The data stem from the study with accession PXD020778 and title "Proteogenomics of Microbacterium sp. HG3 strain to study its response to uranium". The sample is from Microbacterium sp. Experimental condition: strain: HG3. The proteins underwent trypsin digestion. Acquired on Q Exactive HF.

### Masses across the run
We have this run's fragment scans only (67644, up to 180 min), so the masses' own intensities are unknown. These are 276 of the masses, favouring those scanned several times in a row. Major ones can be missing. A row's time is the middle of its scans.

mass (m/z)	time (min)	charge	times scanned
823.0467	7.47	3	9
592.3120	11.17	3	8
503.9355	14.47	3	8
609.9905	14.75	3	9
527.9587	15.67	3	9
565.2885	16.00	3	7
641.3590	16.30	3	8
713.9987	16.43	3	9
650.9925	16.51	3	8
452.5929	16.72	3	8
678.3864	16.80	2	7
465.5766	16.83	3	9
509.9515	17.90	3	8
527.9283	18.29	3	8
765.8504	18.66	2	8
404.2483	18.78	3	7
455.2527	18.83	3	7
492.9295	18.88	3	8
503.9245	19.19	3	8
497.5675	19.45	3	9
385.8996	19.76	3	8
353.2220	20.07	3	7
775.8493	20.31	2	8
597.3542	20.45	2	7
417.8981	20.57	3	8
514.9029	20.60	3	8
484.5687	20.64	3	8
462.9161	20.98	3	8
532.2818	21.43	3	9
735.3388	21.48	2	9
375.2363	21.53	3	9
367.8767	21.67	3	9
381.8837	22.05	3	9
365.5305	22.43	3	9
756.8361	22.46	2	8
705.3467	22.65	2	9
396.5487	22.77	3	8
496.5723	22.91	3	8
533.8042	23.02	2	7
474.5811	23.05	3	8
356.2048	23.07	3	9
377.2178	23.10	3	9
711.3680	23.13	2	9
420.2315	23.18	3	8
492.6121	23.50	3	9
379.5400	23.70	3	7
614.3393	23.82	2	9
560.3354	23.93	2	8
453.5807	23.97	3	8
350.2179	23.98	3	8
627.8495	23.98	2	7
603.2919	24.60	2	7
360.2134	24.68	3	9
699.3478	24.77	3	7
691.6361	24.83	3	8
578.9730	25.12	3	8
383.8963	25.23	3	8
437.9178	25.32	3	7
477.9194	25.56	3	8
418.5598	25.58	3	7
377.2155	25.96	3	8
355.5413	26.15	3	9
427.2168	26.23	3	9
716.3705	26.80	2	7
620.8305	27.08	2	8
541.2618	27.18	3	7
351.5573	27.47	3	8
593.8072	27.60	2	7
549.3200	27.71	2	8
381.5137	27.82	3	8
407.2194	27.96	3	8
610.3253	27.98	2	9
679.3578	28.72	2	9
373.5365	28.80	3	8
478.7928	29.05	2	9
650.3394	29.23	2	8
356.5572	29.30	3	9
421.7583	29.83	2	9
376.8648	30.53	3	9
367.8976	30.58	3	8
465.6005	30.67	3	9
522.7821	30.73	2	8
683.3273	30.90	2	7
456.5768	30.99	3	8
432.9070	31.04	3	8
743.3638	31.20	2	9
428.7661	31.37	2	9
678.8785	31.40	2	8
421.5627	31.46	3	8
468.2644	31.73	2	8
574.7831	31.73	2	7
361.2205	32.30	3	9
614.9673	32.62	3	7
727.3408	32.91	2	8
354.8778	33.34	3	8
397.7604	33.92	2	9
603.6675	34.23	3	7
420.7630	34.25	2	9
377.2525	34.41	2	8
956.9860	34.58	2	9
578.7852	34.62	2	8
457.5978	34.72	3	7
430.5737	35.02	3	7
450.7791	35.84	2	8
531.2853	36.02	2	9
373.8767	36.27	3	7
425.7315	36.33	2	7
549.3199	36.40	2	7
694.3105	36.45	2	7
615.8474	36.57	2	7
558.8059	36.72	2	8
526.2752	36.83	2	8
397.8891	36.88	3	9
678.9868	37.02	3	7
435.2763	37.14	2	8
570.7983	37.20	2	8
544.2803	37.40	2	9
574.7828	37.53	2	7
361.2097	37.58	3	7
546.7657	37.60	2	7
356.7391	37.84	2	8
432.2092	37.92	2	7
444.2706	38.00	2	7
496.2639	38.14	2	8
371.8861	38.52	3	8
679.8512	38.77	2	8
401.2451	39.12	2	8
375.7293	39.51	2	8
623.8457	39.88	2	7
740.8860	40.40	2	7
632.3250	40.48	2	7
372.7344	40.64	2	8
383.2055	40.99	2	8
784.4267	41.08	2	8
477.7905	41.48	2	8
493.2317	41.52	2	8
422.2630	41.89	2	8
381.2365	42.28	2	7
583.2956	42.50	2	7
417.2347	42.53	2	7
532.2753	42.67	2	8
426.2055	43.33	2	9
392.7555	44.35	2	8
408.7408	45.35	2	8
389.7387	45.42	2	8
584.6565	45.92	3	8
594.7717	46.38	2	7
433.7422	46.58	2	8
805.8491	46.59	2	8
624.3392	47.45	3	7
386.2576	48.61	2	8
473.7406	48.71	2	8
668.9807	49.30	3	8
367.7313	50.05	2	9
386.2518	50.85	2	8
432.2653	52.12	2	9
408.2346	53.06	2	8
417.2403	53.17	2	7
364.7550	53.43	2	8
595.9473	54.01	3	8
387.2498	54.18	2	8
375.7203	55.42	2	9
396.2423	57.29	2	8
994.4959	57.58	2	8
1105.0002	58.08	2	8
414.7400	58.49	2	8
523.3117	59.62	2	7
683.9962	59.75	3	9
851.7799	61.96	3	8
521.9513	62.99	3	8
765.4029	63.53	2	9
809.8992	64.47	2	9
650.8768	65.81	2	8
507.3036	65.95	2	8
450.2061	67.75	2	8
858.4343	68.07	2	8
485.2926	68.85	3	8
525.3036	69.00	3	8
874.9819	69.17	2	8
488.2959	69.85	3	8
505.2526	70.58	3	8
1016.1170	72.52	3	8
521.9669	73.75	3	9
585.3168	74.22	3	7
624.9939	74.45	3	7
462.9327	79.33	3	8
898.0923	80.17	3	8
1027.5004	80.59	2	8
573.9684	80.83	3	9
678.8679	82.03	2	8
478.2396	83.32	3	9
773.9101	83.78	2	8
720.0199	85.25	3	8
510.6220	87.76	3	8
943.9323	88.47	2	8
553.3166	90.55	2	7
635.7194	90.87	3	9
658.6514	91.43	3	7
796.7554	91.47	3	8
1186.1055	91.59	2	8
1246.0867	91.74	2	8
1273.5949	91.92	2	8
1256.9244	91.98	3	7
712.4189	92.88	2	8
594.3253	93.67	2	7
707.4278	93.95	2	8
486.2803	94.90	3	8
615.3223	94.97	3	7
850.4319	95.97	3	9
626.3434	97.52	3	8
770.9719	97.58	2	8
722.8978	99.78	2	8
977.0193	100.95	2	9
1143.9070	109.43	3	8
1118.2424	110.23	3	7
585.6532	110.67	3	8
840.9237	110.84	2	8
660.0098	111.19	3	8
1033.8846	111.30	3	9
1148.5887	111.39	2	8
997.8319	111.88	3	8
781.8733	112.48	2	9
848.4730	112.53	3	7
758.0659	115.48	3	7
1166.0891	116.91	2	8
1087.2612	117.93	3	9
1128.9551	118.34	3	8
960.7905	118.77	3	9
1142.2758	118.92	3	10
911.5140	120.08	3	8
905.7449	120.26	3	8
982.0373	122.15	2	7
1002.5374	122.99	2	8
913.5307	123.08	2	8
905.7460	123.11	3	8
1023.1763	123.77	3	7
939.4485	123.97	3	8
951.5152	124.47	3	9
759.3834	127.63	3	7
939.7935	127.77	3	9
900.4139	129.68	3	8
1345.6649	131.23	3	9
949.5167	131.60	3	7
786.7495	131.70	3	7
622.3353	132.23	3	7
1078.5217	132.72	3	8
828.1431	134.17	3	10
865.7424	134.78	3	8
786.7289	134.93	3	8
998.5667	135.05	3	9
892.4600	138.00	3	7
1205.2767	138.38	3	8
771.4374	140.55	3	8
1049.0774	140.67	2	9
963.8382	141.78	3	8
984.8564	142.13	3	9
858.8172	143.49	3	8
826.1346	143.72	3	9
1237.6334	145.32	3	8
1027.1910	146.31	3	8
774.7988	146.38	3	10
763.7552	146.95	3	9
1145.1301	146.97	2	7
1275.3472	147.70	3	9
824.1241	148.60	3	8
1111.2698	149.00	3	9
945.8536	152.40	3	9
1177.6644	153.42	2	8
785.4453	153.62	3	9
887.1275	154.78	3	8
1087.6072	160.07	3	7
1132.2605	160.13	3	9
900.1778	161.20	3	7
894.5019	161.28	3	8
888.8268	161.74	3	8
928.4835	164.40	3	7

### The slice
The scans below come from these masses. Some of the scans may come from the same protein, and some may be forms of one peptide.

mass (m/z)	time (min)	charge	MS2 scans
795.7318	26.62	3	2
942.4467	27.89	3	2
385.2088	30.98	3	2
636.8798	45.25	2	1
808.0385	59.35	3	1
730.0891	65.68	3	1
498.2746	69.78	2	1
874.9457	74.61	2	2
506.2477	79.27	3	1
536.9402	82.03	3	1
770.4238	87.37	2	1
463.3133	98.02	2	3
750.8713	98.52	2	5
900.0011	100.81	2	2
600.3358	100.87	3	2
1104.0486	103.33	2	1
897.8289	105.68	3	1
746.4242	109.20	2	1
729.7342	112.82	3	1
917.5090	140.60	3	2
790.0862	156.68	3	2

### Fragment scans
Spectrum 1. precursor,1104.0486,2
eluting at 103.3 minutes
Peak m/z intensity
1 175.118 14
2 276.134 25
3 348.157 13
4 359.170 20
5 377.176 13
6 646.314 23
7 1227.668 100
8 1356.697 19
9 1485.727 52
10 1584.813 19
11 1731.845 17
Fragment assignments: 175.118 y1, 1227.668 y11, 1356.697 y12, 1485.727 y13, 1584.813 y14, 1731.845 y15, 276.134 b2, 377.176 b3, 359.170 b3-H2O, 348.157 int TVM[+15.9949]
Potential peptides:
* FQTVM[+15.9949]VEEPDVEDAISILR - strong

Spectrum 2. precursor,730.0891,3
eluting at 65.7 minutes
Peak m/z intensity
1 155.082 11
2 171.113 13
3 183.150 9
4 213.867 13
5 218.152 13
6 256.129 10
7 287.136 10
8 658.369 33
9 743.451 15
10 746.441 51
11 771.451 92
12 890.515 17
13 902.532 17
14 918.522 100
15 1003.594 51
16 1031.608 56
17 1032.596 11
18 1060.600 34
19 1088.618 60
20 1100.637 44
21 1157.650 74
Fragment assignments: 218.152 y2, 746.441 y7, 902.532 y9, 1003.594 y10, 1100.637 y11, 1157.650 y12, 658.369 b6, 771.451 b7, 918.522 b8, 1031.608 b9, 1088.618 b10, 155.082 int GP, 171.113 int IG, 256.129 int GPT
Potential peptides:
* RPIGSFIFLGPTGVGKTELAK - strong

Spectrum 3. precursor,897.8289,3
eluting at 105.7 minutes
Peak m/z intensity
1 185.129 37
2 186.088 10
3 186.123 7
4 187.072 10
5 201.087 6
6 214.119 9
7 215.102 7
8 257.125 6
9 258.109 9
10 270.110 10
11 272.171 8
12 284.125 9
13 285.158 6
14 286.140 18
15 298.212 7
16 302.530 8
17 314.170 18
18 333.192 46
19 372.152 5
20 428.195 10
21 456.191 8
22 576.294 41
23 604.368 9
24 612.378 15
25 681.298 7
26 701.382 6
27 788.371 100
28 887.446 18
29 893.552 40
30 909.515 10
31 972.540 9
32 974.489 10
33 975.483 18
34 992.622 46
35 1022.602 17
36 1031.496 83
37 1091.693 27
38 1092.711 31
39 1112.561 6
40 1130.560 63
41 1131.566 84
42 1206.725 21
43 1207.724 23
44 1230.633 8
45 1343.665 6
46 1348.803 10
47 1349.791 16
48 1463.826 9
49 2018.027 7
Fragment assignments: 333.192 y2, 576.294 y4, 788.371 y6, 887.446 y7, 974.489 y8, 1031.496 y9, 1130.560 y10, 1343.665 y12, 185.129 b2, 298.212 b3, 612.378 b6, 893.552 b9, 992.622 b10, 1091.693 b11, 1206.725 b12, 1348.803 b14, 1112.561 y10-H2O, 186.088 int AN, 186.123 int NV-CO, 187.072 int DA, 214.119 int NV, 215.102 int VD, 257.125 int AAN, 258.109 int DAA, 270.110 int PDG, 285.158 int ANV, 286.140 int VDA, 314.170 int VVD, 372.152 int DAAN, 1131.566 y10 iso1, 1207.724 b12 iso1
Potential peptides:
* ALLGTRPAIVVDAANVVGSVPDGWWK - very strong

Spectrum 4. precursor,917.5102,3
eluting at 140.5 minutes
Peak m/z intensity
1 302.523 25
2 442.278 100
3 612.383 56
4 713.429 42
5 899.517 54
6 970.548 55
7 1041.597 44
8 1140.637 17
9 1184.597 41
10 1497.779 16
Fragment assignments: 442.278 y4, 612.383 y6, 713.429 y7, 899.517 y8, 970.548 y9, 1041.597 y10, 1140.637 y11, 1184.597 b10, 1497.779 b13
Potential peptides:
* LLREVVTEDEIAEIVAAWTGIPVAR - strong

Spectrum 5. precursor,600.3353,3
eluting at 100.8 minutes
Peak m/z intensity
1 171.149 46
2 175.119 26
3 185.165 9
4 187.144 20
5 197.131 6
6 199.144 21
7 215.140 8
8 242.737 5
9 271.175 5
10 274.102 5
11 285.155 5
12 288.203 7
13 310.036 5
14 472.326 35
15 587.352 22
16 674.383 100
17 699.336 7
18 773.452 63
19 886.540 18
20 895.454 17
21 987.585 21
Fragment assignments: 175.119 y1, 288.203 y2, 472.326 y4, 587.352 y5, 674.383 y6, 773.452 y7, 886.540 y8, 987.585 y9, 199.144 b2, 699.336 b7, 271.175 y2-NH3, 895.454 b9-H2O, 171.149 a2, 187.144 int IT-CO, 215.140 int IT, 274.102 int SDA, 285.155 int VGQ
Potential peptides:
* VVGQDEAITLVSDAIIR - very strong

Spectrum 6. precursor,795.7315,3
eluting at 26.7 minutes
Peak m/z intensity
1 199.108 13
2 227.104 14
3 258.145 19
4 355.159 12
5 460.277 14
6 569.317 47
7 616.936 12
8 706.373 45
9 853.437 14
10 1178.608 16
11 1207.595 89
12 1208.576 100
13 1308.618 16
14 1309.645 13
Fragment assignments: 460.277 y4, 853.437 y7, 1207.595 y10, 1308.618 y11, 569.317 b5, 706.373 b6, 1178.608 b11, 258.145 y2-H2O, 199.108 int TP, 227.104 int PE, 355.159 int PEQ
Potential peptides:
* IRGNQHVNSATPEQTYEALEK - strong

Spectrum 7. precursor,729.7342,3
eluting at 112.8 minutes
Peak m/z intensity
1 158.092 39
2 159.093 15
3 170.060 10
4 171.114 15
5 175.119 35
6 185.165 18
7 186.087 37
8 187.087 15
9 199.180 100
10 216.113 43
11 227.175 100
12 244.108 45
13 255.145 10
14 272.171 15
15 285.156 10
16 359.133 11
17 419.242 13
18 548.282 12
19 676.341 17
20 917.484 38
Fragment assignments: no ion series assigned
Potential peptides: none found

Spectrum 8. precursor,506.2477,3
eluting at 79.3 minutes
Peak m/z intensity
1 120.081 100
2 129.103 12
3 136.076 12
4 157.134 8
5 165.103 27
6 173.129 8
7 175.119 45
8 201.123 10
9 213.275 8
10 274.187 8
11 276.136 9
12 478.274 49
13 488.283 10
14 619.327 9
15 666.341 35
Fragment assignments: 175.119 y1, 274.187 y2, 478.274 y4, 666.341 y6, 276.136 b2, 173.129 int SL-CO, 201.123 int SL, 120.081 F immonium
Potential peptides:
* FQSLVEM[+15.9949]GMGFVR - strong

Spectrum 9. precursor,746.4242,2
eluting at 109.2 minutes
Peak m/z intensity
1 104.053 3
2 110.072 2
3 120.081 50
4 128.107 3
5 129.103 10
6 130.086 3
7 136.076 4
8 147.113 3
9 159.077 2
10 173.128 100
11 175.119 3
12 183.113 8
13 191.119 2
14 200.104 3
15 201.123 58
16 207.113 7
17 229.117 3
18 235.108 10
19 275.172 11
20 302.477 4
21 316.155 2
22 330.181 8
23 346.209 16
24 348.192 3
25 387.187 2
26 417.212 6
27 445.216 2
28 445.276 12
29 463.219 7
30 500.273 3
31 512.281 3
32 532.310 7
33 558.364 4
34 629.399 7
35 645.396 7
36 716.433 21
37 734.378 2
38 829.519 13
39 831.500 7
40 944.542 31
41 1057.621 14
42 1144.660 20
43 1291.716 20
Fragment assignments: 147.113 y1, 275.172 y3, 346.209 y4, 445.276 y5, 558.364 y6, 629.399 y7, 716.433 y8, 829.519 y9, 944.542 y10, 1057.621 y11, 1144.660 y12, 1291.716 y13, 201.123 b2, 348.192 b3, 129.103 y1-H2O, 130.086 y1-NH3, 183.113 b2-H2O, 330.181 b3-H2O, 417.212 b4-H2O, 173.128 a2, 159.077 int SA, 200.104 int AGA, 207.113 int FS-CO, 229.117 int LD, 235.108 int FS, 387.187 int DLSA, 463.219 int FSLD, 120.081 F immonium
Potential peptides:
* TVFSLDLSALVAGAK - very strong

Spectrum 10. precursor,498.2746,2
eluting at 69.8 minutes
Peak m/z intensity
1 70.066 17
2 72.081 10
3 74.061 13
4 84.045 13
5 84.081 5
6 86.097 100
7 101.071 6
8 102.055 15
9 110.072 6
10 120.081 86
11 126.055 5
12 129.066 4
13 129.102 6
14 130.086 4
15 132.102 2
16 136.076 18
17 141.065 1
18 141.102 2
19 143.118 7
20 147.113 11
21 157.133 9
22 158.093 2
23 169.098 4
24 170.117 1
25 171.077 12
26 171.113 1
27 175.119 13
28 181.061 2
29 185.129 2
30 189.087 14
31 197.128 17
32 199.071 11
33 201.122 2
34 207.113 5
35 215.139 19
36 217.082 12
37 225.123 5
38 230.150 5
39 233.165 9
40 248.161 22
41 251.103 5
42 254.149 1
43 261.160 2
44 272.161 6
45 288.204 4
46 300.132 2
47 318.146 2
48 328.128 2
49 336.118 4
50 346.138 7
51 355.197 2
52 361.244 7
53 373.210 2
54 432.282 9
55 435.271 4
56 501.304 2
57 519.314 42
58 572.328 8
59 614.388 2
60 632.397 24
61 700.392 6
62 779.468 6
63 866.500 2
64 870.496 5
Fragment assignments: 147.113 y1, 248.161 y2, 361.244 y3, 432.282 y4, 519.314 y5, 632.397 y6, 779.468 y7, 866.500 y8, 217.082 b2, 129.102 y1-H2O, 130.086 y1-NH3, 230.150 y2-H2O, 501.304 y5-H2O, 614.388 y6-H2O, 199.071 b2-H2O, 346.138 b3-H2O, 102.055 a1, 189.087 a2, 157.133 int AL-CO, 185.129 int AL, 197.128 int LT-H2O, 201.122 int LS, 215.139 int LT, 233.165 int FL-CO, 254.149 int LSA-H2O, 261.160 int FL, 272.161 int LSA, 373.210 int SALT, 74.061 T immonium, 84.045 E-H2O immonium, 84.081 K-NH3 immonium, 86.097 L/I immonium, 120.081 F immonium
Potential peptides:
* ESFLSALTK - very strong
Probably mixed in: ELTDYGIQHFLR/3 at m/z 497.92, with 175.119 y1, 288.204 y2, 435.271 y3, 572.328 y4, 700.392 y5, 870.496 y7

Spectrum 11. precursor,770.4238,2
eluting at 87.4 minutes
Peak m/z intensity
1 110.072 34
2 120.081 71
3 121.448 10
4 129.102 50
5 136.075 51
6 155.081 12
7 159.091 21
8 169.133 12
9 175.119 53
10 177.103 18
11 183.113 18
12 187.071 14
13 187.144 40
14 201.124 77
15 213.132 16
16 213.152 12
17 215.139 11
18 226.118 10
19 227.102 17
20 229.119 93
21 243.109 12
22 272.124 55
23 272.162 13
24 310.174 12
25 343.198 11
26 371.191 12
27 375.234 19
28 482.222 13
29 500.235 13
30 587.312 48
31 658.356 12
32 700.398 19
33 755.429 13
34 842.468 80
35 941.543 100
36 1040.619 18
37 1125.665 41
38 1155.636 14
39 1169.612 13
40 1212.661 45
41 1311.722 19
Fragment assignments: 175.119 y1, 375.234 y3, 587.312 y5, 700.398 y6, 842.468 y8, 941.543 y9, 1040.619 y10, 1155.636 y11, 1212.661 y12, 1311.722 y13, 229.119 b2, 500.235 b5, 310.174 b3-H2O, 482.222 b5-H2O, 201.124 a2, 272.124 int VGD, 371.191 int VVGD
Potential peptides:
* EVVGDVVAALPDSLR - very strong

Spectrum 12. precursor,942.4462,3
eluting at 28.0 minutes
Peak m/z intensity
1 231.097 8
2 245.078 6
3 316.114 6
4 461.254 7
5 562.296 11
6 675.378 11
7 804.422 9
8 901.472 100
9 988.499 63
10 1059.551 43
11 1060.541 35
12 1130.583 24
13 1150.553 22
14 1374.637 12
Fragment assignments: 461.254 y4, 562.296 y5, 675.378 y6, 804.422 y7, 901.472 y8, 988.499 y9, 1059.551 y10, 1130.583 y11, 1374.637 y13, 1150.553 b12, 231.097 int TE, 245.078 int DE, 316.114 int ADE
Potential peptides:
* IGKHADEGGEGVTEADEAASPELTSAQR - strong

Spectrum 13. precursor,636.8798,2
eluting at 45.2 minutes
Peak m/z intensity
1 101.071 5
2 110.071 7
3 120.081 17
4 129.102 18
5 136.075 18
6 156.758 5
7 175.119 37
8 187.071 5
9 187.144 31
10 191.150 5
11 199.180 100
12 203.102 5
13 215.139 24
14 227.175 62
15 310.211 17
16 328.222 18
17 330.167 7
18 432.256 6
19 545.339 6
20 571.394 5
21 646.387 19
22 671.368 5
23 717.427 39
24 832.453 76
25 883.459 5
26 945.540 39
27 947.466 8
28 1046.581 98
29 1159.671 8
Fragment assignments: 175.119 y1, 432.256 y3, 545.339 y4, 646.387 y5, 717.427 y6, 832.453 y7, 945.540 y8, 1046.581 y9, 1159.671 y10, 227.175 b2, 328.222 b3, 310.211 b3-H2O, 199.180 a2, 187.071 int DA, 187.144 int LT-CO, 215.139 int LT, 330.167 int TLD
Potential peptides:
* ILTLDATLKER - very strong

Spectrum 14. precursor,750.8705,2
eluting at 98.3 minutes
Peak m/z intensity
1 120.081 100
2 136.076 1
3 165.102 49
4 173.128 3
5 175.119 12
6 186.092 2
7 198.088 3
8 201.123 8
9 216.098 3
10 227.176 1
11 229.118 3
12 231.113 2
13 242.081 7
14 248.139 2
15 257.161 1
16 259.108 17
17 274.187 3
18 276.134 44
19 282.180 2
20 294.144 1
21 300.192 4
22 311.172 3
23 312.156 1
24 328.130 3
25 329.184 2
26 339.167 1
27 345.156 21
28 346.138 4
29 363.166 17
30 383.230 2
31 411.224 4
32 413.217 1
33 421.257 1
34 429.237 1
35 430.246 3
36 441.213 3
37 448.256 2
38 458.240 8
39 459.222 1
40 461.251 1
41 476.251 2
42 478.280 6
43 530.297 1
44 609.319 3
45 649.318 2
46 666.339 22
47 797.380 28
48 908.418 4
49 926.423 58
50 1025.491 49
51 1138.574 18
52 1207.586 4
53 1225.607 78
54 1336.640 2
Against scan 8, the neutral mass is about 15.99 Da lighter. The peaks in common include scan 8's b2, y1, y2, y4 and y6.
Fragment assignments: 175.119 y1, 274.187 y2, 421.257 y3, 478.280 y4, 609.319 y5, 666.339 y6, 797.380 y7, 926.423 y8, 1025.491 y9, 1138.574 y10, 1225.607 y11, 276.134 b2, 363.166 b3, 476.251 b4, 257.161 y2-NH3, 461.251 y4-NH3, 649.318 y6-NH3, 908.418 y8-H2O, 1207.586 y11-H2O, 1336.640 y12-NH3, 259.108 b2-NH3, 345.156 b3-H2O, 346.138 b3-NH3, 458.240 b4-H2O, 459.222 b4-NH3, 248.139 a2, 448.256 a4, 173.128 int SL-CO, 198.088 int QS-H2O, 201.123 int SL, 216.098 int QS, 229.118 int VE, 282.180 int SLV-H2O, 300.192 int SLV, 311.172 int QSL-H2O, 329.184 int QSL, 429.237 int SLVE, 120.081 F immonium
Potential peptides:
* FQSLVEMGMGFVR - very strong

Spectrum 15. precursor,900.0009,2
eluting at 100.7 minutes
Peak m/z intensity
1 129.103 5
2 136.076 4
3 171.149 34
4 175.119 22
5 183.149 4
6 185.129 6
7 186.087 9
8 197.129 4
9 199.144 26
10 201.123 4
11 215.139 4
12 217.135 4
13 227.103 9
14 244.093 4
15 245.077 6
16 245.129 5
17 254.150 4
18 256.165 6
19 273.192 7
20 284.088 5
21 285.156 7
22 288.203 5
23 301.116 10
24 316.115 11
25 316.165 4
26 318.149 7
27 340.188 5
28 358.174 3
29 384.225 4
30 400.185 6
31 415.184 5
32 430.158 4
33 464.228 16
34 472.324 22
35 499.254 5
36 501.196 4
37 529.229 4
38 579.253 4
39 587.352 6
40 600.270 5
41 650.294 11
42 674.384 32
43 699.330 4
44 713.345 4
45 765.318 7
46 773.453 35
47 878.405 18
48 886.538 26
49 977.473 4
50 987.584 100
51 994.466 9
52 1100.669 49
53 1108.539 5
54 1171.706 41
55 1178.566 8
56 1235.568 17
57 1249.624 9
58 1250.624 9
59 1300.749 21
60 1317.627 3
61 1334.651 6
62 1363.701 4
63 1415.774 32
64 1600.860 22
Same neutral mass as scan 5, at another charge and at about the same time. The peaks in common include that scan's y1, y2, y4, y5, y6, y7, y8 and y9.
Fragment assignments: 175.119 y1, 288.203 y2, 472.324 y4, 587.352 y5, 674.384 y6, 773.453 y7, 886.538 y8, 987.584 y9, 1100.669 y10, 1171.706 y11, 1300.749 y12, 1415.774 y13, 1600.860 y15, 199.144 b2, 256.165 b3, 384.225 b4, 499.254 b5, 699.330 b7, 171.149 a2, 185.129 int AI, 186.087 int GQ, 197.129 int IT-H2O, 215.139 int IT, 244.093 int QD, 245.077 int DE, 285.156 int VGQ, 301.116 int GQD, 316.115 int DEA, 400.185 int VGQD, 430.158 int GQDE
Potential peptides:
* VVGQDEAITLVSDAIIR - very strong

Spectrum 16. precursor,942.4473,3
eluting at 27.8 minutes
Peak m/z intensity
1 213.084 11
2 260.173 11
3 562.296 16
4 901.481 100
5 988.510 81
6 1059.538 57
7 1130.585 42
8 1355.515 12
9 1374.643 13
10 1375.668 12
Same precursor as scan 12 and at about the same time. Recurring here: that scan's y5, y8, y9, y10, y11 and y13.
Fragment assignments: 562.296 y5, 901.481 y8, 988.510 y9, 1059.538 y10, 1130.585 y11, 1374.643 y13
Potential peptides:
* IGKHADEGGEGVTEADEAASPELTSAQR - weak

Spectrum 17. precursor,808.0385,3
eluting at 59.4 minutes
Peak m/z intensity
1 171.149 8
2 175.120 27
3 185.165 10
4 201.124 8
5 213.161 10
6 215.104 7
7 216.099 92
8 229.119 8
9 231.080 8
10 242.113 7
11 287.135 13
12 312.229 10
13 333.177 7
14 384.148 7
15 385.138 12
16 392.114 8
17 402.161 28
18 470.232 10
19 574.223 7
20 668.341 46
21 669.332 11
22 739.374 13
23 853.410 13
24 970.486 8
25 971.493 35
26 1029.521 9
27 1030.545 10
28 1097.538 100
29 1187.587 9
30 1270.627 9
Fragment assignments: 333.177 y3, 470.232 y4, 668.341 y6, 739.374 y7, 853.410 y8, 1097.538 y10, 216.099 b2, 287.135 b3, 402.161 b4, 384.148 b4-H2O, 385.138 b4-NH3, 201.124 int DL-CO, 215.104 int VD, 229.119 int DL, 392.114 int DEM[+15.9949]
Potential peptides:
* TNADLFVDEM[+15.9949]TAPFNAPTHGEK at M+1 - strong

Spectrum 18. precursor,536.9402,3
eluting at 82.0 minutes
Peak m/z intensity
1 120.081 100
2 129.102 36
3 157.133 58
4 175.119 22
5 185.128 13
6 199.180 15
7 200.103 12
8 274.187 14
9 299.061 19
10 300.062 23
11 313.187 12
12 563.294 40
Fragment assignments: 175.119 y1, 274.187 y2, 563.294 y5, 185.128 b2, 157.133 a2, 200.103 int AQ, 313.187 int LAQ, 120.081 F immonium
Potential peptides:
* ALAQALFDSESAMVR - strong

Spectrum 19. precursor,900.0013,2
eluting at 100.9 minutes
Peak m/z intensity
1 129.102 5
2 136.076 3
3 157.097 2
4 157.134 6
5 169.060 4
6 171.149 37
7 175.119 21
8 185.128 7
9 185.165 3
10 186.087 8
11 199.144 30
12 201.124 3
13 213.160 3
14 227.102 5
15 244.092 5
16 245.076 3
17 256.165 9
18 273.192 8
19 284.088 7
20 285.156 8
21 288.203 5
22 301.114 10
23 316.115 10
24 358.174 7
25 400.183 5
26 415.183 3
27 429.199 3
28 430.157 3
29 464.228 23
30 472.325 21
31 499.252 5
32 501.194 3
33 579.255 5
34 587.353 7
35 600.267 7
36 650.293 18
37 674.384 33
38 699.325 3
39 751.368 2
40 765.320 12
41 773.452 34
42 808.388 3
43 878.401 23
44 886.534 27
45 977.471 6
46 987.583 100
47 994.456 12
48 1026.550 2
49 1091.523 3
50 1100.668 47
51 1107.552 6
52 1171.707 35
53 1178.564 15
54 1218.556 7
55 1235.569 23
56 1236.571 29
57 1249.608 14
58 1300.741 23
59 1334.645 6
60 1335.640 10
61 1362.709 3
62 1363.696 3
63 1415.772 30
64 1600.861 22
The same precursor as scan 15 and at about the same time. The peaks in common include scan 15's y7, y8, y9, y10, y11, y12, y13 and y15.
Fragment assignments: 175.119 y1, 288.203 y2, 472.325 y4, 587.353 y5, 674.384 y6, 773.452 y7, 886.534 y8, 987.583 y9, 1100.668 y10, 1171.707 y11, 1300.741 y12, 1415.772 y13, 1600.861 y15, 199.144 b2, 256.165 b3, 499.252 b5, 699.325 b7, 1026.550 b10, 171.149 a2, 129.102 int VG-CO, 157.097 int VG, 157.134 int AI-CO, 185.128 int AI, 185.165 int LV-CO, 186.087 int GQ, 213.160 int LV, 244.092 int QD, 245.076 int DE, 285.156 int VGQ, 301.114 int GQD, 316.115 int DEA, 400.183 int VGQD, 429.199 int DEAI, 430.157 int GQDE
Potential peptides:
* VVGQDEAITLVSDAIIR - very strong

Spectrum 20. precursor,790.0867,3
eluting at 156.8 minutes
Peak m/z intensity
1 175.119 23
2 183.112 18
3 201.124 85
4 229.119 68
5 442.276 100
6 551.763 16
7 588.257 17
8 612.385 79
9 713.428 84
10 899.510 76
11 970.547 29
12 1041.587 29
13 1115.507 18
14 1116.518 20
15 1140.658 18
Relative to scan 4, the neutral mass is about 382.27 Da lighter. Shared peaks include that scan's y4, y6, y7, y8, y9, y10 and y11. Shifted by that mass: scan 4's b13 to 1115.507 (b10 here).
Fragment assignments: 175.119 y1, 442.276 y4, 612.385 y6, 713.428 y7, 899.510 y8, 970.547 y9, 1041.587 y10, 1140.658 y11, 229.119 b2, 1115.507 b10, 201.124 a2, 1116.518 b10 iso1
Potential peptides:
* EVVTEDEIAEIVAAWTGIPVAR - strong

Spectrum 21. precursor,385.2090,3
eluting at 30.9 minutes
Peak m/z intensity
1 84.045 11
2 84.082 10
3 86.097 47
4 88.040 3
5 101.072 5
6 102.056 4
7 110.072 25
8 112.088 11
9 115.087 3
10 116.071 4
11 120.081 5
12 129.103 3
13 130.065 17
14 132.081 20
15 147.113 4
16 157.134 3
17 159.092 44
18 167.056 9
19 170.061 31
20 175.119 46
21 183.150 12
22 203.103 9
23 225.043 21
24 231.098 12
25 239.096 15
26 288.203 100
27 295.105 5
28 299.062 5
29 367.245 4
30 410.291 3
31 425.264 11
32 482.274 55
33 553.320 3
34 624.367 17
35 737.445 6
Fragment assignments: 175.119 y1, 288.203 y2, 425.264 y3, 553.320 y4, 624.367 y5, 737.445 y6, 203.103 int TE-CO, 231.098 int TE, 84.045 E-H2O immonium, 86.097 L/I immonium, 101.072 Q immonium, 102.056 E immonium, 110.072 H immonium, 112.088 R-NH3 immonium, 159.092 W immonium
Potential peptides:
* WTELAQHLR - very strong

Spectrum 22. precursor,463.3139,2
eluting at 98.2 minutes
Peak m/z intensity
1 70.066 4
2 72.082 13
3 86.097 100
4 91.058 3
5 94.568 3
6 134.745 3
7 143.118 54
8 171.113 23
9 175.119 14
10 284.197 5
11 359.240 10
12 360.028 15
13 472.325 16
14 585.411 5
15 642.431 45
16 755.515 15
Fragment assignments: 175.119 y1, 359.240 y3, 472.325 y4, 585.411 y5, 642.431 y6, 755.515 y7, 171.113 b2, 284.197 b3, 143.118 a2, 86.097 L/I immonium
Potential peptides:
* GLLGLLLAR - very strong

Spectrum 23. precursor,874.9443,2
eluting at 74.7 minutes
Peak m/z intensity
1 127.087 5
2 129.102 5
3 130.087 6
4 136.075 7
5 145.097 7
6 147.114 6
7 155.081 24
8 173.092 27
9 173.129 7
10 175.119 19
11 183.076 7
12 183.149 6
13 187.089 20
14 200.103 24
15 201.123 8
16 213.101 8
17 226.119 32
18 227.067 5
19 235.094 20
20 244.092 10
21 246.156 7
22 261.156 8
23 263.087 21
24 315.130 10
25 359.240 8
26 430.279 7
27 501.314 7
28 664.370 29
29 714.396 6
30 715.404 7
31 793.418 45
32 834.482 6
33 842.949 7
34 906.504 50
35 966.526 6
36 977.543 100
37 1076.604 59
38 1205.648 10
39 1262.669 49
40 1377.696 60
Fragment assignments: 175.119 y1, 246.156 y2, 359.240 y3, 430.279 y4, 501.314 y5, 664.370 y6, 793.418 y7, 906.504 y8, 977.543 y9, 1076.604 y10, 1205.648 y11, 1262.669 y12, 1377.696 y13, 173.092 b2, 155.081 b2-H2O, 226.119 b3-H2O, 145.097 a2, 200.103 int AQ, 244.092 int QD, 315.130 int AQD, 136.075 Y immonium
Potential peptides:
* ATAQDGEVALEYAALAR - very strong

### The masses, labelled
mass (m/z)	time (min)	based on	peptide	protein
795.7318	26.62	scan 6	IRGNQHVNSATPEQTYEALEK	Chaperone protein ClpB (A0A4Y4B7Q1)
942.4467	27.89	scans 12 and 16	IGKHADEGGEGVTEADEAASPELTSAQR	-
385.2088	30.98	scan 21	WTELAQHLR	-
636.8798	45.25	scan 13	ILTLDATLKER	Chaperone protein ClpB (A0A4Y4B7Q1)
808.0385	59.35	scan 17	TNADLFVDEM[+15.9949]TAPFNAPTHGEK at M+1	Uncharacterized protein (A0ACD4B5Y6)
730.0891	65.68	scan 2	RPIGSFIFLGPTGVGKTELAK	Chaperone protein ClpB (A0A4Y4B7Q1)
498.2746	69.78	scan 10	ESFLSALTK	Chaperone protein ClpB (A0A4Y4B7Q1)
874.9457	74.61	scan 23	ATAQDGEVALEYAALAR	-
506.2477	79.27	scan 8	FQSLVEM[+15.9949]GMGFVR	-
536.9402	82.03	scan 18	ALAQALFDSESAMVR	Chaperone protein ClpB (A0A4Y4B7Q1)
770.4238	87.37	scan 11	EVVGDVVAALPDSLR	-
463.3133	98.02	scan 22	GLLGLLLAR	Uncharacterized protein (A0ACD4B5Y6)
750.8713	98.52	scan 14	FQSLVEMGMGFVR	-
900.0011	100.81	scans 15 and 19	VVGQDEAITLVSDAIIR	Chaperone protein ClpB (A0A4Y4B7Q1)
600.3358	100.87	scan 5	VVGQDEAITLVSDAIIR	Chaperone protein ClpB (A0A4Y4B7Q1)
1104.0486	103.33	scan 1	FQTVM[+15.9949]VEEPDVEDAISILR	Chaperone protein ClpB (A0A4Y4B7Q1)
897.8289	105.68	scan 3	ALLGTRPAIVVDAANVVGSVPDGWWK	-
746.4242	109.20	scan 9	TVFSLDLSALVAGAK	Chaperone protein ClpB (A0A4Y4B7Q1)
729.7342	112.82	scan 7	no label	-
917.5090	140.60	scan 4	LLREVVTEDEIAEIVAAWTGIPVAR	Chaperone protein ClpB (A0A4Y4B7Q1)
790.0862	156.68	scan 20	EVVTEDEIAEIVAAWTGIPVAR	Chaperone protein ClpB (A0A4Y4B7Q1)

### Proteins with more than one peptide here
- Scans 1, 2, 4, 5, 6, 9, 10, 13, 15, 18, 19 and 20: 10 peptides of Chaperone protein ClpB (clpB_1, A0A4Y4B7Q1, Microbacterium maritypicum). These scans cover residues 139-168, 241-255, 338-356, 534-558, 567-594 and 604-639 of its 875 residues.
- Scans 17 and 22: 2 peptides of Uncharacterized protein (NMQ05_18125, A0ACD4B5Y6, Microbacterium maritypicum). These scans cover residues 160-181 and 547-555 of its 588 residues.